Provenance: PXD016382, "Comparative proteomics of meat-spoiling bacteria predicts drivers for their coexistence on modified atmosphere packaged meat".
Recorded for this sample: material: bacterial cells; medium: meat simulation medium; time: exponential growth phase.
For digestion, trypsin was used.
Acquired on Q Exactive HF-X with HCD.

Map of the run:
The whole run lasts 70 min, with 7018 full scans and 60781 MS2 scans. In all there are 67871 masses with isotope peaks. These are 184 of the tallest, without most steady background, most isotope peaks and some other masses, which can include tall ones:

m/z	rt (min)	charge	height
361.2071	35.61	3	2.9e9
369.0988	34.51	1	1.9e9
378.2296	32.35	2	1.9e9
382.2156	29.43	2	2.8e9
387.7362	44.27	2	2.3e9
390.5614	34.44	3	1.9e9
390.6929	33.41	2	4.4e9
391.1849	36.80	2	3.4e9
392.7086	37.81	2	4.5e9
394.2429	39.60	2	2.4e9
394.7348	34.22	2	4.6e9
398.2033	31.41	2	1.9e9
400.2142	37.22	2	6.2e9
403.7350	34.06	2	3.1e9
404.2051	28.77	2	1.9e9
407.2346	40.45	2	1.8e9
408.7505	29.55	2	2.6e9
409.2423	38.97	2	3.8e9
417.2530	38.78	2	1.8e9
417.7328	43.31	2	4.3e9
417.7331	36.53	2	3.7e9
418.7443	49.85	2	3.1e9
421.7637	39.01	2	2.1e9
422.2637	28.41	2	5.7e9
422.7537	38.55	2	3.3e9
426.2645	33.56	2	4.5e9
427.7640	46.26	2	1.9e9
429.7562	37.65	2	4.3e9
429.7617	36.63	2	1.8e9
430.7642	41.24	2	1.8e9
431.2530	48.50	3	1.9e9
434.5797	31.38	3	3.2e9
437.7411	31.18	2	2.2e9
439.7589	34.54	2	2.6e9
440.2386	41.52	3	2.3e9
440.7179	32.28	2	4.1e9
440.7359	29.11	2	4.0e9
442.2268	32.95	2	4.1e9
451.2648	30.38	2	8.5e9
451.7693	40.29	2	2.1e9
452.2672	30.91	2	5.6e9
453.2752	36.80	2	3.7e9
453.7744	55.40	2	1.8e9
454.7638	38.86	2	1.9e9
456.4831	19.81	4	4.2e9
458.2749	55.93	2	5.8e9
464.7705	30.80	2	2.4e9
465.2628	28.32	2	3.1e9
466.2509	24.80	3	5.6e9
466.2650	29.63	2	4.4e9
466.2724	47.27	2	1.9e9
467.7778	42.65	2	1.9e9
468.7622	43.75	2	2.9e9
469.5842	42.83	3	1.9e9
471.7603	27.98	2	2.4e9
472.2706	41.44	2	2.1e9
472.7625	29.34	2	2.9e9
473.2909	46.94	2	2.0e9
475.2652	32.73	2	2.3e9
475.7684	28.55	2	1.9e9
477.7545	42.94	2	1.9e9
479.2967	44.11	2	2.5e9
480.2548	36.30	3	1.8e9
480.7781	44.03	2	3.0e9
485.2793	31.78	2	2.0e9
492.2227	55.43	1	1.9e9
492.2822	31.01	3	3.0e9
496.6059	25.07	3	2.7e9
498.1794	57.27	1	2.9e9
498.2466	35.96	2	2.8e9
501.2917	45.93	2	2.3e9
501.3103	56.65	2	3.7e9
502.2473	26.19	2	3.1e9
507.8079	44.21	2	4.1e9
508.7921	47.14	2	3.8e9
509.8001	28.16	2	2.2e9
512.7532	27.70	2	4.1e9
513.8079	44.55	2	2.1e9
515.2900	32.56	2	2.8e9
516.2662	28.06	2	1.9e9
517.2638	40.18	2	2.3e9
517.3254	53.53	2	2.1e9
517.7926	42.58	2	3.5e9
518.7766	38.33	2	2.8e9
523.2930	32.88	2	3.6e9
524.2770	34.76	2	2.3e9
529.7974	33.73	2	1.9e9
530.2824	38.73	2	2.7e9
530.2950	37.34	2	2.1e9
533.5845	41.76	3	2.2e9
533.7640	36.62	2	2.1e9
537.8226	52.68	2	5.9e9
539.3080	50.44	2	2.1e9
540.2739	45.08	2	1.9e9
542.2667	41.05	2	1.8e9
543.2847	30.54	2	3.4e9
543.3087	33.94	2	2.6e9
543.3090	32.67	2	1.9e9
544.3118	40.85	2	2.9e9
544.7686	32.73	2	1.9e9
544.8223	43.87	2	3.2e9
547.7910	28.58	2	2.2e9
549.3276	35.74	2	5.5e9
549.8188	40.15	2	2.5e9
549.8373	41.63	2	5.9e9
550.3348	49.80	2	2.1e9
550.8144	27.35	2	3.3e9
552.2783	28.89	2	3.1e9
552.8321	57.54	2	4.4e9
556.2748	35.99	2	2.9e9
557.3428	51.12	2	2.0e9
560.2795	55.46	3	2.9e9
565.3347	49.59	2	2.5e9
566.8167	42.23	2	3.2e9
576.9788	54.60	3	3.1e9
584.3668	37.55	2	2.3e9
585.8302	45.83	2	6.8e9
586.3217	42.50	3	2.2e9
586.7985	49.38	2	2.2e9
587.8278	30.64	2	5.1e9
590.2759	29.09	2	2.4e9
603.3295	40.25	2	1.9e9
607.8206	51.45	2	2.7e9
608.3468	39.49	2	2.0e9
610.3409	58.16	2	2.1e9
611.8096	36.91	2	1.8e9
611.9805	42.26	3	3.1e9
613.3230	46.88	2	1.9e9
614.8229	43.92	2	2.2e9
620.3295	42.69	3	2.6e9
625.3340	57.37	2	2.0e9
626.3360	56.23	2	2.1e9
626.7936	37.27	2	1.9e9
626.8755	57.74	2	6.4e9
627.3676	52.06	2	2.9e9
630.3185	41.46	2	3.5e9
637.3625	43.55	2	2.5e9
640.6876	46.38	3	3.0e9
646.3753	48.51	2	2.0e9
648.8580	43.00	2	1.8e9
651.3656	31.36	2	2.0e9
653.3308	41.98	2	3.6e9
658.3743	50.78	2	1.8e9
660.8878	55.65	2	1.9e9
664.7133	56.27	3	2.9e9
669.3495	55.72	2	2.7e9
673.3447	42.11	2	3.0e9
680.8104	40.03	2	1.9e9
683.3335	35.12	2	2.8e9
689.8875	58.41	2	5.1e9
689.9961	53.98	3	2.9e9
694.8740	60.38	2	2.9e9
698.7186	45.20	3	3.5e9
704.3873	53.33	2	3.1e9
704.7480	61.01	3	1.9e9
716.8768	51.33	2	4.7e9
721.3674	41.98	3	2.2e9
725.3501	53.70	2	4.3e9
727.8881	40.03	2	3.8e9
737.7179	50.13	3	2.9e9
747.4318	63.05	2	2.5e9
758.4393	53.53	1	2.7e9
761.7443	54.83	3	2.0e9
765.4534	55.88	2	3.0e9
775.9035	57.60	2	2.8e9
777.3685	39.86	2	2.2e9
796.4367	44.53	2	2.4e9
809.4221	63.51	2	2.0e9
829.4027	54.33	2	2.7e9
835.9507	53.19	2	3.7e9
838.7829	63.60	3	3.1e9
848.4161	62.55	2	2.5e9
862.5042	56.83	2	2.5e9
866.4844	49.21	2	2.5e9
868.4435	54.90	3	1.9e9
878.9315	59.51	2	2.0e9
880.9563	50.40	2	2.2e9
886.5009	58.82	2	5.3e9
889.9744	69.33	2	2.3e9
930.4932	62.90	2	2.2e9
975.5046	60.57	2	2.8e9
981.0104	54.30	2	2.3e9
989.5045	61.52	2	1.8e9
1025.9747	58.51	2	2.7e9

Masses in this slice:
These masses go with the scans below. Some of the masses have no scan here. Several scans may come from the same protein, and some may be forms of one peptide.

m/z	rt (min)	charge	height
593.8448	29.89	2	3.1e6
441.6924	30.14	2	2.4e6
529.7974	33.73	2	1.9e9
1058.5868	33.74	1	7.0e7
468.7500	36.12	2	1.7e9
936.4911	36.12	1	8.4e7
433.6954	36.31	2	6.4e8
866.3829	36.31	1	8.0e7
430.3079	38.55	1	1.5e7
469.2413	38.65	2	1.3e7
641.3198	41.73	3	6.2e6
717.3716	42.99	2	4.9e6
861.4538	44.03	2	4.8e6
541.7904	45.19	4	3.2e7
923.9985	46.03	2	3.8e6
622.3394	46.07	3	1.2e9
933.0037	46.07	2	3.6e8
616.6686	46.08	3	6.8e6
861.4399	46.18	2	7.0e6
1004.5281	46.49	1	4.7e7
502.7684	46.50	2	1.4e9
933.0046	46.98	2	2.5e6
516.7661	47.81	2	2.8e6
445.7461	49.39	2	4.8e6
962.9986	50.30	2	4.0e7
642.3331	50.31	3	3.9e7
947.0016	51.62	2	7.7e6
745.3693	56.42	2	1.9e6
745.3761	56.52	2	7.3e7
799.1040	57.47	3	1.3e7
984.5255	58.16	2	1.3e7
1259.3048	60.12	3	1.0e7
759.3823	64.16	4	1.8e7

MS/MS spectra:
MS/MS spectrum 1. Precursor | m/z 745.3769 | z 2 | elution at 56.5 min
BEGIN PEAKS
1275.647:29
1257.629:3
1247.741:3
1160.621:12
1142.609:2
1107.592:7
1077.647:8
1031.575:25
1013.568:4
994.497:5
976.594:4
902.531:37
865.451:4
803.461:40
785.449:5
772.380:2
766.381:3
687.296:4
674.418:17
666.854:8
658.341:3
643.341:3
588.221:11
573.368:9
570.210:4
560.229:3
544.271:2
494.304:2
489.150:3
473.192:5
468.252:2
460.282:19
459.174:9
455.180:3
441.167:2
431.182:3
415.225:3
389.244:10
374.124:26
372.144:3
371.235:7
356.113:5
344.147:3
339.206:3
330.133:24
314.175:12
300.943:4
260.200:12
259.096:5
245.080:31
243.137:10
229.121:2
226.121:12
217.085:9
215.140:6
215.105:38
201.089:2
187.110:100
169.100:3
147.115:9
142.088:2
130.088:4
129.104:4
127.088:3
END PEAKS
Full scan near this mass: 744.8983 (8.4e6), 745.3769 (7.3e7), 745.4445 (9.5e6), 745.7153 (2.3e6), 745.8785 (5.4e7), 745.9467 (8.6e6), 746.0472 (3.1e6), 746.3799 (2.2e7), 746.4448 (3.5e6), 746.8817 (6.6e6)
Matches:
1. DVDEEVETLAELK [very high, 99%]
Source protein: Trigger factor (tig, A0AB35FYB7)
What each peak is: 147.115: y1, 260.200: y2, 389.244: y3, 460.282: y4, 573.368: y5, 674.418: y6, 803.461: y7, 902.531: y8, 1031.575: y9, 1160.621: y10, 1275.647: y11, 215.105: b2, 330.133: b3, 459.174: b4, 588.221: b5, 687.296: b6, 129.104: y1-H2O, 130.088: y1-NH3, 371.235: y3-H2O, 785.449: y7-H2O, 1013.568: y9-H2O, 1142.609: y10-H2O, 1257.629: y11-H2O, 441.167: b4-H2O, 570.210: b5-H2O, 187.110: a2, 431.182: a4, 560.229: a5, 201.089: internal-AE, 215.140: internal-TL, 217.085: internal-DE-CO, 229.121: internal-EV, 245.080: internal-DE, 259.096: internal-EE, 356.113: internal-DEE-H2O, 374.124: internal-DEE, 415.225: internal-ETLA, 473.192: internal-VDEE
Probable co-eluting peptide: IEAVTGLQAIALYK (2+, m/z 745.44): 243.137: b2, 314.175: b3, 494.304: y4, 976.594: y9, 1077.647: y10

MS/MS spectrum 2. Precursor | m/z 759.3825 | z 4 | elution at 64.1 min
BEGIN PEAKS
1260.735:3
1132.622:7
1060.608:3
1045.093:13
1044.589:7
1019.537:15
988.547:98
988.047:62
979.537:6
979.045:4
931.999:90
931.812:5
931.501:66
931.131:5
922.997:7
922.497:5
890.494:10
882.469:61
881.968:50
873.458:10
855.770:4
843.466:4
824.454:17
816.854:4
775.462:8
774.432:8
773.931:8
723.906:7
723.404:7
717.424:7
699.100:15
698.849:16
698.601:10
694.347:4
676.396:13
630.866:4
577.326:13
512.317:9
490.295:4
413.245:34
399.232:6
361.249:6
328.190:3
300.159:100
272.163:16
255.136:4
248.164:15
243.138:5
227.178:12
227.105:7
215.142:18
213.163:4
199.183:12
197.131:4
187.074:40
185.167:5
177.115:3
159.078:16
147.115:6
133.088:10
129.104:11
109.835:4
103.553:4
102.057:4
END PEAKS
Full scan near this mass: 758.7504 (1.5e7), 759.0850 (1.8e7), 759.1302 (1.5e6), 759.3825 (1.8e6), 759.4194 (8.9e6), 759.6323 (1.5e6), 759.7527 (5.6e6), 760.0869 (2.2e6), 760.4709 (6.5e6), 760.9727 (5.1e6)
Matches: no reliable match

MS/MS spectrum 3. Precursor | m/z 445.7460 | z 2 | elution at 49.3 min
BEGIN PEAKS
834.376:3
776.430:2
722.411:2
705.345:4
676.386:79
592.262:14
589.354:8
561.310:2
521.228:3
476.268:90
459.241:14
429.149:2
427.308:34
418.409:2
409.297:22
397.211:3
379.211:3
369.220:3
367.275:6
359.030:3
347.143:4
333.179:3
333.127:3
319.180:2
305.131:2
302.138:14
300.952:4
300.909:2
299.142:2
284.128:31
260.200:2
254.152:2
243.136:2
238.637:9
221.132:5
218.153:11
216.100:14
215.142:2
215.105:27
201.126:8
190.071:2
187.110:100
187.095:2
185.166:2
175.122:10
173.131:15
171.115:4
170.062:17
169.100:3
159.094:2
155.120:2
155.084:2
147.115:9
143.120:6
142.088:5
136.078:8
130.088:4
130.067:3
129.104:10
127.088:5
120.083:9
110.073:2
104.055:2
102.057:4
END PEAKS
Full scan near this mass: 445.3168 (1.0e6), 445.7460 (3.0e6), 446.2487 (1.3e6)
Matches:
1. DVSIPGFR [very high, 98%]
Source protein: Trigger factor (tig, A0AB35FYB7)
What each peak is: 175.122: y1, 379.211: y3, 476.268: y4, 238.637: y4++, 589.354: y5, 676.386: y6, 215.105: b2, 302.138: b3, 459.241: y4-NH3, 284.128: b3-H2O, 397.211: b4-H2O, 187.110: a2, 127.088: internal-PG-CO, 155.084: internal-PG, 173.131: internal-SI-CO, 201.126: internal-SI, 120.083: imm. F

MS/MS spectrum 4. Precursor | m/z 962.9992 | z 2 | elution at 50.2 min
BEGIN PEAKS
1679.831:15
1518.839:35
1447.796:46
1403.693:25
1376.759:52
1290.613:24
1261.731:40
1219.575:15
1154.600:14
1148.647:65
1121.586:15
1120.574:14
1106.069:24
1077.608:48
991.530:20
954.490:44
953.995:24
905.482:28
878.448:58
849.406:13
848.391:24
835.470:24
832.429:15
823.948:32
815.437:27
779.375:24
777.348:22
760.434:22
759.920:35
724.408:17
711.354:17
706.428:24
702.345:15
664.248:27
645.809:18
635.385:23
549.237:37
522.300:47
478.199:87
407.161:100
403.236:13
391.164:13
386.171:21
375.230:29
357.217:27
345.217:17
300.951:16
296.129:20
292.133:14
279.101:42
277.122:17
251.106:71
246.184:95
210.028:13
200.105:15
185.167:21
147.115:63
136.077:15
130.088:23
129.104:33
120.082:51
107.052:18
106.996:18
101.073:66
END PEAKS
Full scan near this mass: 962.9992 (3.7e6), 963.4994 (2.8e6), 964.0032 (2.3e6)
Matches:
1. DYQAADLANKEALFEVK [very high, 99%]
Source protein: Trigger factor (tig, A0AB35FYB7)
What each peak is: 147.115: y1, 246.184: y2, 375.230: y3, 522.300: y4, 635.385: y5, 706.428: y6, 835.470: y7, 1077.608: y9, 1148.647: y10, 1261.731: y11, 1376.759: y12, 1447.796: y13, 724.408: y13++, 1518.839: y14, 759.920: y14++, 823.948: y15++, 905.482: y16++, 279.101: b2, 407.161: b3, 478.199: b4, 549.237: b5, 777.348: b7, 848.391: b8, 1219.575: b11, 1290.613: b12, 645.809: b12++, 1403.693: b13, 129.104: y1-H2O, 130.088: y1-NH3, 357.217: y3-H2O, 815.437: y15-NH3++, 251.106: a2, 953.995: parent-H2O++, 954.490: parent-NH3++, 200.105: internal-QA, 277.122: internal-FE, 292.133: internal-YQ, 386.171: internal-QAAD, 101.073: imm. Q, 120.082: imm. F, 136.077: imm. Y

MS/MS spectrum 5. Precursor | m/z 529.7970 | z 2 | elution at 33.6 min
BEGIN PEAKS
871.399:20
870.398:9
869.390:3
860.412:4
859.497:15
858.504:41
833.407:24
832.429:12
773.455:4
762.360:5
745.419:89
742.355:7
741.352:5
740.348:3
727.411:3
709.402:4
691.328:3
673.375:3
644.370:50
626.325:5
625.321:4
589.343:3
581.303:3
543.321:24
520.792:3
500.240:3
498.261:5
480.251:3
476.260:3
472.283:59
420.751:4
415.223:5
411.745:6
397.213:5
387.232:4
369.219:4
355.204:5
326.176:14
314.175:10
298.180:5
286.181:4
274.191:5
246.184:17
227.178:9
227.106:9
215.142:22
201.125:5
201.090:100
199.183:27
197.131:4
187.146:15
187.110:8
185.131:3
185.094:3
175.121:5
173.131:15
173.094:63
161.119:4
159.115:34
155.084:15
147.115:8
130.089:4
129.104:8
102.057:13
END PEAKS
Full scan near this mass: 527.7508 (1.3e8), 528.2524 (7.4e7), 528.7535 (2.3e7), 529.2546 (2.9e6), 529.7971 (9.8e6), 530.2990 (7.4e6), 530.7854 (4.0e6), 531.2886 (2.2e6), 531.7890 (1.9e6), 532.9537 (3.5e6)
Matches:
1. AEITTAPEVK [very high, 99%]
Source protein: Trigger factor (tig, A0AB35FYB7)
What each peak is: 147.115: y1, 246.184: y2, 472.283: y4, 543.321: y5, 644.370: y6, 745.419: y7, 858.504: y8, 201.090: b2, 314.175: b3, 415.223: b4, 129.104: y1-H2O, 130.089: y1-NH3, 727.411: y7-H2O, 420.751: y8-H2O++, 397.213: b4-H2O, 498.261: b5-H2O, 173.094: a2, 286.181: a3, 387.232: a4, 520.792: parent-H2O++, 187.146: internal-IT-CO, 197.131: internal-IT-H2O, 215.142: internal-IT, 227.106: internal-PE, 326.176: internal-PEV, 102.057: imm. E

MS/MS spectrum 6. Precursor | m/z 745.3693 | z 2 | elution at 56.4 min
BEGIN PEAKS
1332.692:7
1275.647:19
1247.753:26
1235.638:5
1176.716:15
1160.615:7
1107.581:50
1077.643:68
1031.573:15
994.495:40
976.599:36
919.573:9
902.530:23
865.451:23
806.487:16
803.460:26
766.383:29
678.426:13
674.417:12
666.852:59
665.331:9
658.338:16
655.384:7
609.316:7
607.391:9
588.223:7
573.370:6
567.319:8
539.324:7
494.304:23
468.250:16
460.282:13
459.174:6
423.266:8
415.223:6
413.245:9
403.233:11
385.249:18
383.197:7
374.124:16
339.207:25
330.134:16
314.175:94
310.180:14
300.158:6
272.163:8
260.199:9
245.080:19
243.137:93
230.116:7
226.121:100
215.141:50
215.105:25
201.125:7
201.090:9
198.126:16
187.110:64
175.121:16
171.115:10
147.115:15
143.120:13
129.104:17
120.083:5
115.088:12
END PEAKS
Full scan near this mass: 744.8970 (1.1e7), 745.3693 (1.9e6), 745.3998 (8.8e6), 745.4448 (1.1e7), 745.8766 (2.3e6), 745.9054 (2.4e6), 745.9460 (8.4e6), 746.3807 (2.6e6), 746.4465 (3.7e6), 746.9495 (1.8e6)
Same precursor as scan 1 and at about the same time. The peaks in common include scan 1's y4, y5, y6, y7, y8, y9, y10 and y11.
Matches:
1. DVDEEVETLAELK [high, 90%]
Source protein: Trigger factor (tig, A0AB35FYB7)
What each peak is: 147.115: y1, 260.199: y2, 460.282: y4, 573.370: y5, 674.417: y6, 803.460: y7, 902.530: y8, 1031.573: y9, 1160.615: y10, 1275.647: y11, 215.105: b2, 330.134: b3, 459.174: b4, 588.223: b5, 129.104: y1-H2O, 187.110: a2

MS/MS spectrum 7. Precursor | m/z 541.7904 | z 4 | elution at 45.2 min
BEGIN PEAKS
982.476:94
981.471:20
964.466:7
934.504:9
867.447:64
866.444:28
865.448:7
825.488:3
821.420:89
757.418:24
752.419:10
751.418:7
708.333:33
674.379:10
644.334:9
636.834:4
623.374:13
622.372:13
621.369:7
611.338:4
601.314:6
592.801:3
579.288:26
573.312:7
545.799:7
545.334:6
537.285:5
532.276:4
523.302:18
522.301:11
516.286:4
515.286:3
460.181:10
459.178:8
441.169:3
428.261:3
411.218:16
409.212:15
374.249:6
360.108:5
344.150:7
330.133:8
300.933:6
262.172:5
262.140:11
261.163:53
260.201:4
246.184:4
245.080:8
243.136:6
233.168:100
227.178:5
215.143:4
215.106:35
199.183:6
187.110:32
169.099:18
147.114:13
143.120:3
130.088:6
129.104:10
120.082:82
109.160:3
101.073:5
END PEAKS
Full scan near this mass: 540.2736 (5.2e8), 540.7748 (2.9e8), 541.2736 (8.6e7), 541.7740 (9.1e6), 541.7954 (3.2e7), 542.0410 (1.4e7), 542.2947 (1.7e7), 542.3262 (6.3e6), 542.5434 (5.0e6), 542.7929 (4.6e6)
Matches:
1. KLTEDKAESAQAAFEDAVIK [high, 90%]
Source protein: Trigger factor (tig, A0AB35FYB7)
What each peak is: 147.114: y1, 260.201: y2, 545.334: y5, 674.379: y6, 537.285: b10++, 601.314: b11++, 636.834: b12++, 129.104: y1-H2O, 130.088: y1-NH3, 592.801: b11-NH3++, 101.073: imm. Q, 120.082: imm. F
Probable co-eluting peptide: FLLEGM(+15.99)EVK (2+, m/z 541.29): 246.184: y2, 261.163: b2, 374.249: b3, 579.288: y5, 708.333: y6, 821.420: y7, 934.504: y8

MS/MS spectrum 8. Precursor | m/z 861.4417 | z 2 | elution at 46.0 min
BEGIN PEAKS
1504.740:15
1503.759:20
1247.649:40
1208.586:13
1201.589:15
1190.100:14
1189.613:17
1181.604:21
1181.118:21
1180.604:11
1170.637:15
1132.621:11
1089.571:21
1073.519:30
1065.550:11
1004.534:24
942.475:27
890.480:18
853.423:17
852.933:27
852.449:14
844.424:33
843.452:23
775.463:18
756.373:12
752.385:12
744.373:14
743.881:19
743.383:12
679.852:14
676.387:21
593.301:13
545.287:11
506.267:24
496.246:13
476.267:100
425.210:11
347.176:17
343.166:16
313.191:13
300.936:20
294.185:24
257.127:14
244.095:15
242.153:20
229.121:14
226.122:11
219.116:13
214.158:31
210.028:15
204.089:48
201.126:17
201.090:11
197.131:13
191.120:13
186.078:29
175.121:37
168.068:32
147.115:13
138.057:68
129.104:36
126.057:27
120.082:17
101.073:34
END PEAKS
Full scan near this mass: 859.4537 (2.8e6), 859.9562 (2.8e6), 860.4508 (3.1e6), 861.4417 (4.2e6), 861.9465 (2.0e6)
Compared with scan 3, the neutral mass is about 831.39 Da heavier. Recurring here: that scan's y1, y4 and y6.
Matches:
1. AFQQN(+0.98)KNDVSIPGFR [very high, 98%]
Source protein: Trigger factor (tig, A0AB35FYB7)
What each peak is: 175.121: y1, 476.267: y4, 676.387: y6, 775.463: y7, 890.480: y8, 1004.534: y9, 1132.621: y10, 1247.649: y11, 1503.759: y13, 752.385: y13++, 219.116: b2, 347.176: b3, 679.852: y12-NH3++, 743.383: y13-H2O++, 743.881: y13-NH3++, 191.120: a2, 852.449: parent-H2O++, 852.933: parent-NH3++, 101.073: imm. Q, 120.082: imm. F

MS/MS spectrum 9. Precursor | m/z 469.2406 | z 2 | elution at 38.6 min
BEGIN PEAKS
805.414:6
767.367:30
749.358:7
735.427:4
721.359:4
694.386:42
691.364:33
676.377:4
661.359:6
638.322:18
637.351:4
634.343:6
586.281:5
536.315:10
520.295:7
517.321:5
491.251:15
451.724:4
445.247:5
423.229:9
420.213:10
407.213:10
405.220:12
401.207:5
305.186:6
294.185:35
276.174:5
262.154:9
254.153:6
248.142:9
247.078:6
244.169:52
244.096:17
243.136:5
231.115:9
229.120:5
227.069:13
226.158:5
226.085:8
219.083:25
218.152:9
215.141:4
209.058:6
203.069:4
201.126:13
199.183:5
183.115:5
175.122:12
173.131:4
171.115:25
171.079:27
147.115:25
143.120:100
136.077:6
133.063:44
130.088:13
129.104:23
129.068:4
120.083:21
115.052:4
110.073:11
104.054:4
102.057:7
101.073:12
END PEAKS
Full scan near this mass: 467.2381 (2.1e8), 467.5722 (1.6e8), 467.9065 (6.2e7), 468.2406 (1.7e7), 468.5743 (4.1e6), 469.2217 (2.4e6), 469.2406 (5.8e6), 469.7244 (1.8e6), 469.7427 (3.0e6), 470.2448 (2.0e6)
Matches:
1. N(+0.98)QGTLEFK [high, 95%]
2. NQ(+0.98)GTLEFK [very low, 5%]
The doubt is over which residue is modified.
Source protein: Trigger factor (tig, A0AB35FYB7)
What each peak is, taking the likeliest candidate: 147.115: y1, 294.185: y2, 423.229: y3, 536.315: y4, 694.386: y6, 244.096: b2, 129.104: y1-H2O, 130.088: y1-NH3, 276.174: y2-H2O, 405.220: y3-H2O, 676.377: y6-H2O, 805.414: y7-NH3, 226.085: b2-H2O, 227.069: b2-NH3, 401.207: internal-GTLE, 101.073: imm. Q, 102.057: imm. E, 120.083: imm. F

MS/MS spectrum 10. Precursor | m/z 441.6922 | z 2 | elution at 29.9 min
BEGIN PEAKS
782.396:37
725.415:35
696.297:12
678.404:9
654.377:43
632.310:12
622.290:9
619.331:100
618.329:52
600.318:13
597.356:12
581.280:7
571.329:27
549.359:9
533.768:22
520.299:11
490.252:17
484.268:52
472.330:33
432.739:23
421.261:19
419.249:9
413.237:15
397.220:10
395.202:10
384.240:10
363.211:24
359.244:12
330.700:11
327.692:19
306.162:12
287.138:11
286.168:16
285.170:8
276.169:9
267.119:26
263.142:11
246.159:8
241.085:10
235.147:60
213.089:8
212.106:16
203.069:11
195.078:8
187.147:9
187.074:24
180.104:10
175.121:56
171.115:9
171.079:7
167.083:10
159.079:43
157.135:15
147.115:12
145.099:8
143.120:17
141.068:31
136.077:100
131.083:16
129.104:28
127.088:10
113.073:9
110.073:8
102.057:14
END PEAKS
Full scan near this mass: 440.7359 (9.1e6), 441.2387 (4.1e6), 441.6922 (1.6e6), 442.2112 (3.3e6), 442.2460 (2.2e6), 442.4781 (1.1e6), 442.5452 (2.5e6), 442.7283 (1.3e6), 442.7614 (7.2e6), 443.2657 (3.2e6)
Matches:
1. GEDWTM(+15.99)K [high, 90%]
Source protein: Trigger factor (tig, A0AB35FYB7)
What each peak is: 147.115: y1, 395.202: y3, 581.280: y4, 187.074: b2, 129.104: y1-H2O, 632.310: y5-CH4SO, 159.079: a2, 102.057: imm. E

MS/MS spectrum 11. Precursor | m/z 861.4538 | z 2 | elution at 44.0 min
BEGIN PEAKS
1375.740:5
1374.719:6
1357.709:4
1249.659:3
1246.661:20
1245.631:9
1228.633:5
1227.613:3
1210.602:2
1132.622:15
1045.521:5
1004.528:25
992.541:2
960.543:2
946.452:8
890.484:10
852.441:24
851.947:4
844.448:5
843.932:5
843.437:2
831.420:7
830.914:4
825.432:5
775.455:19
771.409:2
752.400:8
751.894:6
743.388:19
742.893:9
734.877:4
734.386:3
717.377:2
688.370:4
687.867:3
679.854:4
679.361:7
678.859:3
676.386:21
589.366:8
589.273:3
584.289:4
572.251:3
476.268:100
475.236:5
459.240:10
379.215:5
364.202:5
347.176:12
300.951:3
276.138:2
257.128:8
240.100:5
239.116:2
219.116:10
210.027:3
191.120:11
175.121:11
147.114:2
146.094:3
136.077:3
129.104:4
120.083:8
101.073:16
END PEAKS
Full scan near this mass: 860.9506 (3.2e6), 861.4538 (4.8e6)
Matches:
1. AFQQNKNDVSIPGFR at M+1 [very high, 99%]
Source protein: Trigger factor (tig, A0AB35FYB7)
What each peak is: 175.121: y1, 379.215: y3, 476.268: y4, 676.386: y6, 775.455: y7, 890.484: y8, 1004.528: y9, 1132.622: y10, 1246.661: y11, 1374.719: y12, 687.867: y12++, 751.894: y13++, 825.432: y14++, 219.116: b2, 347.176: b3, 475.236: b4, 717.377: b6, 831.420: b7, 946.452: b8, 1045.521: b9, 1245.631: b11, 459.240: y4-NH3, 1357.709: y12-NH3, 678.859: y12-H2O++, 679.361: y12-NH3++, 742.893: y13-H2O++, 743.388: y13-NH3++, 572.251: b5-NH3, 191.120: a2, 851.947: parent-H2O++, 852.441: parent-NH3++, 257.128: internal-QQ, 276.138: internal-FQ, 101.073: imm. Q, 120.083: imm. F, 688.370: y12++ iso1, 752.400: y13++ iso1

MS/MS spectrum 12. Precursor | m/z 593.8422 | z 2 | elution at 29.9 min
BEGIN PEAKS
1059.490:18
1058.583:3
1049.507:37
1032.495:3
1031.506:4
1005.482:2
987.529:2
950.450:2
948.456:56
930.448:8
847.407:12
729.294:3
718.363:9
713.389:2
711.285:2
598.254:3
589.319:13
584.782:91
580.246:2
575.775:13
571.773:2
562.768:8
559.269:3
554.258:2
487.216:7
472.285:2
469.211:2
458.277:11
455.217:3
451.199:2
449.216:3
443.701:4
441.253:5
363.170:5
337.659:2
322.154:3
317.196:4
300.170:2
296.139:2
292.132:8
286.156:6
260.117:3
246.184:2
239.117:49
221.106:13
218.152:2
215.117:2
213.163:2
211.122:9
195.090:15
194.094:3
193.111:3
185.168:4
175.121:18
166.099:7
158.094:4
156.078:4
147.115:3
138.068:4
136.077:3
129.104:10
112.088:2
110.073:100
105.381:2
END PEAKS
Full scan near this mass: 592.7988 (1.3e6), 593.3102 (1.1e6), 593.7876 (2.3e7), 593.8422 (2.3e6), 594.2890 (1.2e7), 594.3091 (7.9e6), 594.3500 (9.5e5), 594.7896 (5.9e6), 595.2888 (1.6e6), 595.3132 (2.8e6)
Matches:
1. KAEITTAPEVK [very low, 30%]
Source protein: Trigger factor (tig, A0AB35FYB7), if the peptide is right
What each peak is: 147.115: y1, 246.184: y2, 472.285: y4, 987.529: y9, 1058.583: y10, 129.104: y1-H2O

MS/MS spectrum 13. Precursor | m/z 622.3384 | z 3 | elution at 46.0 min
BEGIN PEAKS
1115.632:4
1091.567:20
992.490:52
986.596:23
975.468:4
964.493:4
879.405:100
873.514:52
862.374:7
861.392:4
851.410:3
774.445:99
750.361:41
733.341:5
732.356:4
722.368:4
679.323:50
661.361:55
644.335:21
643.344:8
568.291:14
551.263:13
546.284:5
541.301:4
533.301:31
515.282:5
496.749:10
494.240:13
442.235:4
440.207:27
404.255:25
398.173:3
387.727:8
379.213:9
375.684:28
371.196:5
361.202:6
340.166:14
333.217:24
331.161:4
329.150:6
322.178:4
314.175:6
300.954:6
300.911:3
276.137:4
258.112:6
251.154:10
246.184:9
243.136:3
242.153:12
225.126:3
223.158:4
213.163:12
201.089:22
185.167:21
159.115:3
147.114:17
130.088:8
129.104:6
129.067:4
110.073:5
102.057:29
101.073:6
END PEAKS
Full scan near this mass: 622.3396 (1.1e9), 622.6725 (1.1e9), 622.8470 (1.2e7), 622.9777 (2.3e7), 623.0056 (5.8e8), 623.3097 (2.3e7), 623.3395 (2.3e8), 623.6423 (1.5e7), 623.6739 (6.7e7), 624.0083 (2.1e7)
Matches:
1. HLQDGQAELVLQEASVK [very high, 99%]
Source protein: Trigger factor (tig, A0AB35FYB7)
What each peak is: 147.114: y1, 246.184: y2, 333.217: y3, 404.255: y4, 533.301: y5, 661.361: y6, 774.445: y7, 387.727: y7++, 873.514: y8, 986.596: y9, 251.154: b2, 379.213: b3, 494.240: b4, 551.263: b5, 276.137: b5++, 679.323: b6, 340.166: b6++, 750.361: b7, 375.684: b7++, 879.405: b8, 440.207: b8++, 992.490: b9, 496.749: b9++, 1091.567: b10, 546.284: b10++, 129.104: y1-H2O, 130.088: y1-NH3, 643.344: y6-H2O, 644.335: y6-NH3, 322.178: y6-H2O++, 361.202: b3-H2O, 331.161: b6-H2O++, 732.356: b7-H2O, 733.341: b7-NH3, 861.392: b8-H2O, 862.374: b8-NH3, 975.468: b9-NH3, 722.368: b13-H2O++, 223.158: a2, 851.410: a8, 964.493: a9, 185.167: internal-LV-CO, 201.089: internal-AE, 213.163: internal-LV, 225.126: internal-EL-H2O, 242.153: internal-LQ, 243.136: internal-EL, 258.112: internal-QE, 314.175: internal-AEL, 329.150: internal-QAE, 371.196: internal-LQE, 442.235: internal-QAEL, 101.073: imm. Q, 102.057: imm. E, 110.073: imm. H

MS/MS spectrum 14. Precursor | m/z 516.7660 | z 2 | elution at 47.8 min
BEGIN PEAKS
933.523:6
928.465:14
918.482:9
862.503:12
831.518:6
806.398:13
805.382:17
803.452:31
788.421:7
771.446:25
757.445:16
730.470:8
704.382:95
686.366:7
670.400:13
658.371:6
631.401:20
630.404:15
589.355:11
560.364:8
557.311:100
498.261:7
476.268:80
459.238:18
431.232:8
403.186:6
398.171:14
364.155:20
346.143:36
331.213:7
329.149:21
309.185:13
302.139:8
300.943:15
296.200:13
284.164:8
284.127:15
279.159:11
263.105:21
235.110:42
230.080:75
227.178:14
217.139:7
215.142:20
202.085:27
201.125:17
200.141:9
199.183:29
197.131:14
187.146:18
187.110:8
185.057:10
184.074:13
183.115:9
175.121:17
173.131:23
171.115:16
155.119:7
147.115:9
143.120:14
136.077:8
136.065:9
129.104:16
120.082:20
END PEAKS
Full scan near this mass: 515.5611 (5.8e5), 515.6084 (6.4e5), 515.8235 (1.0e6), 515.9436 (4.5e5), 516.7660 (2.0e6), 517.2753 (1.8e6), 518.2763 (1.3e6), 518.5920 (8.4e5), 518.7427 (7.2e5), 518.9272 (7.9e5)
Relative to scan 3, the neutral mass is about 142.04 Da heavier. Recurring here: that scan's y1, y4 and y5.
Matches:
1. NDVS(+27.99)IPGFR [high, 90%]
Source protein: Trigger factor (tig, A0AB35FYB7)
What each peak is: 175.121: y1, 476.268: y4, 589.355: y5, 704.382: y6, 803.452: y7, 918.482: y8, 230.080: b2, 329.149: b3, 459.238: y4-NH3, 686.366: y6-H2O, 202.085: a2, 120.082: imm. F

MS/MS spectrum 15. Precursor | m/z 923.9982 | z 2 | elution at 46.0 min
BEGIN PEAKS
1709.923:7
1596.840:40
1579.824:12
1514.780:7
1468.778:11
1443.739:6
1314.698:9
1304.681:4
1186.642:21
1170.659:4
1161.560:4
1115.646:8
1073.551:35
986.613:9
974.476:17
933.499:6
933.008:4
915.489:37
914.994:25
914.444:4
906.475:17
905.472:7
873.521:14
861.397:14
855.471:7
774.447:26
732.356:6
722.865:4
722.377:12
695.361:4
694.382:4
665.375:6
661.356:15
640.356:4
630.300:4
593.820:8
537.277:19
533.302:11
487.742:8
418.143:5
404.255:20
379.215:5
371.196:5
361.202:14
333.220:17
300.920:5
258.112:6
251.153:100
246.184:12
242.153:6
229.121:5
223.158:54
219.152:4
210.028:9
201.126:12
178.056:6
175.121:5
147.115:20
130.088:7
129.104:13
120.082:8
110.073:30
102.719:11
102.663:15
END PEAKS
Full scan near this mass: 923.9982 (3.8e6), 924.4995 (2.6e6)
Compared with scan 13, this peptide measures about 18.01 Da lighter. Shared peaks include scan 13's y2, y3, y4, y5, y6, y7, y8 and y9. Moved by the same mass, divided by the ion's charge: scan 13's b7 to 732.356, b8 to 861.397, b9 to 974.476, b9++ to 487.742, b10 to 1073.551.
Matches:
1. HLQD(-18.01)GQAELVLQEASVK [high, 85%]
Source protein: Trigger factor (tig, A0AB35FYB7)
What each peak is: 147.115: y1, 246.184: y2, 333.220: y3, 404.255: y4, 533.302: y5, 661.356: y6, 774.447: y7, 873.521: y8, 986.613: y9, 1115.646: y10, 1468.778: y14, 1596.840: y15, 1709.923: y16, 855.471: y16++, 251.153: b2, 379.215: b3, 732.356: b7, 861.397: b8, 974.476: b9, 487.742: b9++, 1073.551: b10, 537.277: b10++, 1186.642: b11, 593.820: b11++, 1314.698: b12, 1443.739: b13, 722.377: b13++, 1514.780: b14, 129.104: y1-H2O, 130.088: y1-NH3, 1579.824: y15-NH3, 361.202: b3-H2O, 223.158: a2, 914.994: parent-H2O++, 915.489: parent-NH3++, 242.153: internal-LQ, 258.112: internal-QE, 371.196: internal-LQE, 110.073: imm. H

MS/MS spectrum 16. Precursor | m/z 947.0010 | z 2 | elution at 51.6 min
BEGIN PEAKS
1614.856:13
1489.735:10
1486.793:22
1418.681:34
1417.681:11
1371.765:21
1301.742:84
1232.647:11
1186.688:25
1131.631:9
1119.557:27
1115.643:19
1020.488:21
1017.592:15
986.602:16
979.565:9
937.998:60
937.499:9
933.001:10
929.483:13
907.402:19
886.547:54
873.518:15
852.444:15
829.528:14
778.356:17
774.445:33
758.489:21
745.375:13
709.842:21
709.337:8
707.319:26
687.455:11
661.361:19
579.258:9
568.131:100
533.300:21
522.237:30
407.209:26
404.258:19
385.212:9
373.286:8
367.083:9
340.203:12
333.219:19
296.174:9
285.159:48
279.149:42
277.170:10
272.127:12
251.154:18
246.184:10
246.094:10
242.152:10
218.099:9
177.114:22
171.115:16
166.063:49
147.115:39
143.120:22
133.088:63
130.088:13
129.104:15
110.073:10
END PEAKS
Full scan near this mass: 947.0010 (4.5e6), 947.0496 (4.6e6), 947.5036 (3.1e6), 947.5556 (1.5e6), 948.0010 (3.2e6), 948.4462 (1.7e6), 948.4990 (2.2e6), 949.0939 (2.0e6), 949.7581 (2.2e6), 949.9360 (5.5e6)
Against scan 13, the neutral mass is about 27.99 Da heavier. Shared peaks include that scan's y2, y3, y4, y5, y6, y7, y8 and y9. Moved by the same mass: scan 13's b2 to 279.149, b3 to 407.209, b4 to 522.237, b5 to 579.258, b6 to 707.319.
Matches:
1. (+27.99)-HLQDGQAELVLQEASVK [moderate, 80%]
Source protein: Trigger factor (tig, A0AB35FYB7), if the peptide is right
What each peak is: 147.115: y1, 246.184: y2, 333.219: y3, 404.258: y4, 533.300: y5, 661.361: y6, 774.445: y7, 873.518: y8, 986.602: y9, 1115.643: y10, 1186.688: y11, 1371.765: y13, 1486.793: y14, 1614.856: y15, 166.063: b1, 279.149: b2, 407.209: b3, 522.237: b4, 579.258: b5, 707.319: b6, 778.356: b7, 907.402: b8, 1020.488: b9, 1119.557: b10, 1232.647: b11, 1489.735: b13, 745.375: b13++, 129.104: y1-H2O, 130.088: y1-NH3, 251.154: a2, 937.998: parent-H2O++, 242.152: internal-LQ, 110.073: imm. H

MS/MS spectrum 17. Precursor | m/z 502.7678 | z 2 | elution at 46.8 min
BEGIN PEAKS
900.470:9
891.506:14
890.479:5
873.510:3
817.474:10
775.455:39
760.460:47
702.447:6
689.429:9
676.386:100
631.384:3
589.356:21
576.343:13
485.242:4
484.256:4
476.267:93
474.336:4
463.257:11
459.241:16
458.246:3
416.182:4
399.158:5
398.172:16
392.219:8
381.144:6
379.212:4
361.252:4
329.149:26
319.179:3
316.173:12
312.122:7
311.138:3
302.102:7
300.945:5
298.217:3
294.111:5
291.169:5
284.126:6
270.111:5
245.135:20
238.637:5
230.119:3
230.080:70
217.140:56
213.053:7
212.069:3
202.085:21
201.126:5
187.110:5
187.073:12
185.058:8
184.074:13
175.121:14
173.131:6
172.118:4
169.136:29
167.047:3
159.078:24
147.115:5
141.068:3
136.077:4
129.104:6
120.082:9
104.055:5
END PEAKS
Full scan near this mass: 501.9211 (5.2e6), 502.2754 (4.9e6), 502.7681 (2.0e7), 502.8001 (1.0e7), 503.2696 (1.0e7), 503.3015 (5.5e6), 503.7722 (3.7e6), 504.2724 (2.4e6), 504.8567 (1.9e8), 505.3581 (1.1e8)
Against scan 14, the neutral mass is about 28.00 Da lighter. Shared peaks include that scan's b2, b3, y1, y4 and y5. Shifted by that mass: scan 14's y6 to 676.386, y7 to 775.455, y8 to 890.479.
Matches:
1. NDVSIPGFR [very high, 99%]
Source protein: Trigger factor (tig, A0AB35FYB7)
What each peak is: 175.121: y1, 379.212: y3, 476.267: y4, 238.637: y4++, 589.356: y5, 676.386: y6, 775.455: y7, 890.479: y8, 230.080: b2, 329.149: b3, 416.182: b4, 459.241: y4-NH3, 212.069: b2-H2O, 213.053: b2-NH3, 311.138: b3-H2O, 312.122: b3-NH3, 398.172: b4-H2O, 399.158: b4-NH3, 202.085: a2, 173.131: internal-SI-CO, 187.110: internal-VS, 201.126: internal-SI, 120.082: imm. F

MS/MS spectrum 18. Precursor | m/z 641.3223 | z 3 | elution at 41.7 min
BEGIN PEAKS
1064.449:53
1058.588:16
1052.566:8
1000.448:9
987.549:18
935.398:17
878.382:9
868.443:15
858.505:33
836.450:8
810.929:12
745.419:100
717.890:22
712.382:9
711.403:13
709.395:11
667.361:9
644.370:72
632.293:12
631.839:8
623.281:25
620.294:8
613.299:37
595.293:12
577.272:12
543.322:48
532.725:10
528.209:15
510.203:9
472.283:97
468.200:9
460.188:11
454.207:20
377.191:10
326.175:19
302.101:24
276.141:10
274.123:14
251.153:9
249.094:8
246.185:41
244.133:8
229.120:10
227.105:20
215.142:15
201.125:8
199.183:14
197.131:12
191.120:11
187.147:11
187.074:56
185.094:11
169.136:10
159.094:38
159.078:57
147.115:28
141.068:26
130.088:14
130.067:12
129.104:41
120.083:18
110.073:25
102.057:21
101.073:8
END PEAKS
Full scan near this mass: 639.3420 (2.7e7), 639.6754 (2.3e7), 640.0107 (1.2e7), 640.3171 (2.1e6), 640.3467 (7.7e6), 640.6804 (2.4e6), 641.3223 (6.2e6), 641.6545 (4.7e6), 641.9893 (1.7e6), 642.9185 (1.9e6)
Against scan 5, this peptide measures about 863.37 Da heavier. The peaks in common include scan 5's y1, y2, y4, y5, y6, y7 and y8. Moved by the same mass: scan 5's b2 to 1064.449 (b9 here).
Matches:
1. GEDWTM(+15.99)KAEITTAPEVK [very high, 99%]
Source protein: Trigger factor (tig, A0AB35FYB7)
What each peak is: 147.115: y1, 246.185: y2, 472.283: y4, 543.322: y5, 644.370: y6, 745.419: y7, 858.505: y8, 987.549: y9, 1058.588: y10, 667.361: y12++, 717.890: y13++, 810.929: y14++, 868.443: y15++, 187.074: b2, 302.101: b3, 935.398: b8, 1064.449: b9, 532.725: b9++, 129.104: y1-H2O, 130.088: y1-NH3, 1000.448: b9-CH4SO, 159.078: a2, 187.147: internal-IT-CO, 197.131: internal-IT-H2O, 201.125: internal-EV-CO, 215.142: internal-IT, 227.105: internal-PE, 229.120: internal-EV, 249.094: internal-TM(+15.99), 276.141: internal-M(+15.99)K, 326.175: internal-PEV, 377.191: internal-TM(+15.99)K, 102.057: imm. E, 159.094: imm. W

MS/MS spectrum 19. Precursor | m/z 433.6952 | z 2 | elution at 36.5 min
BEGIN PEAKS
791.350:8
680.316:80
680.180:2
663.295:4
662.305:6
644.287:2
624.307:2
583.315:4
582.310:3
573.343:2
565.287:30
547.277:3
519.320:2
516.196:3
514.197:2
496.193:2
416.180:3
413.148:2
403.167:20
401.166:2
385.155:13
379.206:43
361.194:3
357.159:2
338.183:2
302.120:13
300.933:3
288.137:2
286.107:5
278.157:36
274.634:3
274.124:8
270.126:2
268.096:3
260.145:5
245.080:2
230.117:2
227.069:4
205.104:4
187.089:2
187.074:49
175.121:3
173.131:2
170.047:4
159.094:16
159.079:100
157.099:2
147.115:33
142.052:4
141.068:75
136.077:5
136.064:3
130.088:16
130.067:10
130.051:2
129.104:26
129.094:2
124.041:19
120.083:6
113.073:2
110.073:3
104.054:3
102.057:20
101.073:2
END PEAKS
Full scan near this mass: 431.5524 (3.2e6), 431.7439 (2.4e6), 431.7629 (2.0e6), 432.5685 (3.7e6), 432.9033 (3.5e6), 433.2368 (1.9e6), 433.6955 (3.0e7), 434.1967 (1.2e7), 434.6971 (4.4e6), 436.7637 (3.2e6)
Compared with scan 10, this peptide measures about 15.99 Da lighter. Recurring here: that scan's b2 and y1. Moved by the same mass: scan 10's y3 to 379.206, y4 to 565.287.
Matches:
1. GEDWTMK [very high, 99%]
Source protein: Trigger factor (tig, A0AB35FYB7)
What each peak is: 147.115: y1, 278.157: y2, 379.206: y3, 565.287: y4, 680.316: y5, 187.074: b2, 129.104: y1-H2O, 130.088: y1-NH3, 260.145: y2-H2O, 361.194: y3-H2O, 547.277: y4-H2O, 274.634: y4-NH3++, 662.305: y5-H2O, 663.295: y5-NH3, 791.350: y6-H2O, 159.079: a2, 227.069: internal-ED-H2O, 245.080: internal-ED, 270.126: internal-WT-H2O, 274.124: internal-DW-CO, 288.137: internal-WT, 302.120: internal-DW, 385.155: internal-DWT-H2O, 403.167: internal-DWT, 102.057: imm. E, 104.054: imm. M, 159.094: imm. W

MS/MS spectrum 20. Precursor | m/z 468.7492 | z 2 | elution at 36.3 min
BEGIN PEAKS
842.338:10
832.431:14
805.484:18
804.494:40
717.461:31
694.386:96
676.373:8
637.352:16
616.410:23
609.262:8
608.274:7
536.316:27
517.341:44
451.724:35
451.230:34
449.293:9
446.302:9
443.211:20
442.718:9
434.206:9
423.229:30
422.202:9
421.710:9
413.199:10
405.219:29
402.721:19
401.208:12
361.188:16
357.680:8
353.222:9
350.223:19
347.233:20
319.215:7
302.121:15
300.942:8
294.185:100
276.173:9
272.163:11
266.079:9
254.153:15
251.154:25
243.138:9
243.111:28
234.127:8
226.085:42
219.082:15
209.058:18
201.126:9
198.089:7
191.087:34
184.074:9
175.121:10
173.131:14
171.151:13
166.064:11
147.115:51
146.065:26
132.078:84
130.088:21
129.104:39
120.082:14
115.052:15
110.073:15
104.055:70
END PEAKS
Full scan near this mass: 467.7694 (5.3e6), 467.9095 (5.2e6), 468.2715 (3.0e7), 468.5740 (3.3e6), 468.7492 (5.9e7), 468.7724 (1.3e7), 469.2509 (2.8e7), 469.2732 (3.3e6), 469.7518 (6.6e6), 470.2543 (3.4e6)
Compared with scan 9, the neutral mass is about 0.98 Da lighter. Recurring here: that scan's y1, y2, y3, y4 and y6. Moved by the same mass: that scan's b2 to 243.111.
Matches:
1. NQGTLEFK [very high, 99%]
Source protein: Trigger factor (tig, A0AB35FYB7)
What each peak is: 147.115: y1, 294.185: y2, 423.229: y3, 536.316: y4, 694.386: y6, 243.111: b2, 129.104: y1-H2O, 130.088: y1-NH3, 276.173: y2-H2O, 405.219: y3-H2O, 676.373: y6-H2O, 402.721: y7-H2O++, 226.085: b2-NH3, 254.153: internal-GTL-H2O, 272.163: internal-GTL, 401.208: internal-GTLE, 120.082: imm. F

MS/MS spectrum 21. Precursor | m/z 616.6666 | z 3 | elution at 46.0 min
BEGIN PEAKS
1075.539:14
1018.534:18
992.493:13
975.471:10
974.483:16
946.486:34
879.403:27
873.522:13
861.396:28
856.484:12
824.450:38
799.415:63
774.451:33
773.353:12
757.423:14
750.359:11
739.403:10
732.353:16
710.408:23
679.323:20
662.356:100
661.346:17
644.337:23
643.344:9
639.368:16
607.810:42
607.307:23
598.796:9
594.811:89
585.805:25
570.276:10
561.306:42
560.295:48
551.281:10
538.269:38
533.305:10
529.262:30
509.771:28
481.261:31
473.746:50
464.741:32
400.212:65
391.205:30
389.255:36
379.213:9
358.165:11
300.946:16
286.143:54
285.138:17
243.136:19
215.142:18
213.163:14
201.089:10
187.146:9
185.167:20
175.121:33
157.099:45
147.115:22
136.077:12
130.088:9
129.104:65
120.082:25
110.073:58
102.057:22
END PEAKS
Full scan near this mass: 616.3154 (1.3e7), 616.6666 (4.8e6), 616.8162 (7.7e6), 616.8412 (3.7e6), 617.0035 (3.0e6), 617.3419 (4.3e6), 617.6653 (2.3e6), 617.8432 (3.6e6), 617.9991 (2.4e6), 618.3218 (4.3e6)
Matches: none found

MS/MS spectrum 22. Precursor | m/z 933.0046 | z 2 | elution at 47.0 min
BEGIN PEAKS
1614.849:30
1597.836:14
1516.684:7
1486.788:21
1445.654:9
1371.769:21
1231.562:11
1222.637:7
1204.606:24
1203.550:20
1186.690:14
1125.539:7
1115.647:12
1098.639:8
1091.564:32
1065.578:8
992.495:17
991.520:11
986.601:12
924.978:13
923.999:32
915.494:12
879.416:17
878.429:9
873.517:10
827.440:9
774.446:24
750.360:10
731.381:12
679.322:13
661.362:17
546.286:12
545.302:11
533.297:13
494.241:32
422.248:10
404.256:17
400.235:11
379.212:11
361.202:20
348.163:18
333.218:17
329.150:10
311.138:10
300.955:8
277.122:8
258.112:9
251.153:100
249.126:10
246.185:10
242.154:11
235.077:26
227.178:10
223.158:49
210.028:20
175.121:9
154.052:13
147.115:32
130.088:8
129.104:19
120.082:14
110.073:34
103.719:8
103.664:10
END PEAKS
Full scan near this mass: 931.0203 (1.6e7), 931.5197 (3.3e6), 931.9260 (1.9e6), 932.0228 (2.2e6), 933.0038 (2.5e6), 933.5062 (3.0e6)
Same neutral mass as scan 13, at another charge. The peaks in common include that scan's y2, y3, y4, y5, y6, y7, y8 and y9.
Matches:
1. HLQDGQAELVLQEASVK [very high, 99%]
Source protein: Trigger factor (tig, A0AB35FYB7)
What each peak is: 147.115: y1, 246.185: y2, 333.218: y3, 404.256: y4, 533.297: y5, 661.362: y6, 774.446: y7, 873.517: y8, 986.601: y9, 1115.647: y10, 1186.690: y11, 1371.769: y13, 1486.788: y14, 1614.849: y15, 251.153: b2, 379.212: b3, 494.241: b4, 679.322: b6, 750.360: b7, 879.416: b8, 992.495: b9, 1091.564: b10, 546.286: b10++, 731.381: b13++, 129.104: y1-H2O, 130.088: y1-NH3, 1597.836: y15-NH3, 361.202: b3-H2O, 223.158: a2, 923.999: parent-H2O++, 242.154: internal-LQ, 258.112: internal-QE, 311.138: internal-QAE-H2O, 329.150: internal-QAE, 110.073: imm. H

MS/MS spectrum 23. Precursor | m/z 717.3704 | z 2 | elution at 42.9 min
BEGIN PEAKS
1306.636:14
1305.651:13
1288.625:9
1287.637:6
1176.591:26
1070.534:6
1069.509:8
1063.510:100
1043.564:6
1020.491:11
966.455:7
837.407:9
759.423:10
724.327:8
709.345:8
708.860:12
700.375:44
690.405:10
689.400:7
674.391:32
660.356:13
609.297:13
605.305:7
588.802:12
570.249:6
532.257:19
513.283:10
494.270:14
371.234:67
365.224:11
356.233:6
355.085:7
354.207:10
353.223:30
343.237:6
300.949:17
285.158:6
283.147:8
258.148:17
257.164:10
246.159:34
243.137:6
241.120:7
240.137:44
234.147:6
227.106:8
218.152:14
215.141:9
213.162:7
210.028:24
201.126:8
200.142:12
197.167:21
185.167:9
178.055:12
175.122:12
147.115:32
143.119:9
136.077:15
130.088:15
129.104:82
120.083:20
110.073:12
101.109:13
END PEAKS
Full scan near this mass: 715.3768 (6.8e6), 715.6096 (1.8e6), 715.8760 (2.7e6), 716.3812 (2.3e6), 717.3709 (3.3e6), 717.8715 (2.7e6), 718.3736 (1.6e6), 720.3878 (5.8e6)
Matches:
1. KELPEIDDEFAK [high, 95%]
2. KELPELDDEFAK [very low, 5%]
Mass alone cannot separate the I and L versions.
Source protein: Trigger factor (tig, A0AB35FYB7)
What each peak is, taking the likeliest candidate: 147.115: y1, 218.152: y2, 365.224: y3, 494.270: y4, 609.297: y5, 724.327: y6, 837.407: y7, 966.455: y8, 1063.510: y9, 532.257: y9++, 1176.591: y10, 588.802: y10++, 1305.651: y11, 258.148: b2, 371.234: b3, 1069.509: b9, 1287.637: b11, 129.104: y1-H2O, 130.088: y1-NH3, 200.142: y2-H2O, 201.126: y2-NH3, 1288.625: y11-NH3, 240.137: b2-H2O, 241.120: b2-NH3, 353.223: b3-H2O, 354.207: b3-NH3, 101.109: a1, 343.237: a3, 708.860: parent-NH3++, 215.141: internal-EL-CO, 227.106: internal-PE, 243.137: internal-EL, 570.249: internal-PEIDD, 120.083: imm. F

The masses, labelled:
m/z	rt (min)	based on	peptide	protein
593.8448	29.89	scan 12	KAEITTAPEVK (only a guess)	tig, if the peptide is right
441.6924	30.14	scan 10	GEDWTM(+15.99)K	tig
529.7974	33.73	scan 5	AEITTAPEVK	tig
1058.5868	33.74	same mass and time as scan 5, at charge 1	AEITTAPEVK	tig
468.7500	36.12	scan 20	NQGTLEFK	tig
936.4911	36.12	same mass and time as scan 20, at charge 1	NQGTLEFK	tig
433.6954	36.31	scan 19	GEDWTMK	tig
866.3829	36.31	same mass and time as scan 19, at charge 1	GEDWTMK	tig
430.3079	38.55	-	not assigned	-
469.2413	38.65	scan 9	N(+0.98)QGTLEFK (site uncertain)	tig
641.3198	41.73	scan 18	GEDWTM(+15.99)KAEITTAPEVK	tig
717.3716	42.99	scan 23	KELPEIDDEFAK	tig
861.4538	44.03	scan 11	AFQQNKNDVSIPGFR at M+1	tig
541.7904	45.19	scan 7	KLTEDKAESAQAAFEDAVIK	tig
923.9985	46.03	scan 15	HLQD(-18.01)GQAELVLQEASVK	tig
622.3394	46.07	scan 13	HLQDGQAELVLQEASVK	tig
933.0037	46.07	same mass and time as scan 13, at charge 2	HLQDGQAELVLQEASVK	tig
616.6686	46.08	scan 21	not assigned	-
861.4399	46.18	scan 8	AFQQN(+0.98)KNDVSIPGFR	tig
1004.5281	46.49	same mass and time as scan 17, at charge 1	NDVSIPGFR	tig
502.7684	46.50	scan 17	NDVSIPGFR	tig
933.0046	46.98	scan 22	HLQDGQAELVLQEASVK	tig
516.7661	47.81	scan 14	NDVS(+27.99)IPGFR	tig
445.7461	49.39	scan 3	DVSIPGFR	tig
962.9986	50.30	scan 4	DYQAADLANKEALFEVK	tig
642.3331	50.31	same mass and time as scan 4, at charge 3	DYQAADLANKEALFEVK	tig
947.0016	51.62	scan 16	(+27.99)-HLQDGQAELVLQEASVK (uncertain)	tig, if the peptide is right
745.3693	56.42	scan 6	DVDEEVETLAELK	tig
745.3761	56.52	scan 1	DVDEEVETLAELK	tig
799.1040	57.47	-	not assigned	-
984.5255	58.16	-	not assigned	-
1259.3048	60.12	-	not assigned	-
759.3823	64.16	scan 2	not assigned	-

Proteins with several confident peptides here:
- Scans 1, 3, 4, 5, 6, 7, 8, 9, 10, 11, 13, 14, 15, 17, 18, 19, 20, 22 and 23: 12 peptides of Trigger factor (tig, A0AB35FYB7). These scans cover residues 12-19, 32-46, 102-118, 145-161, 224-240, 247-271 and 277-296 of its 431 residues. Scans 12 and 16 may belong here too.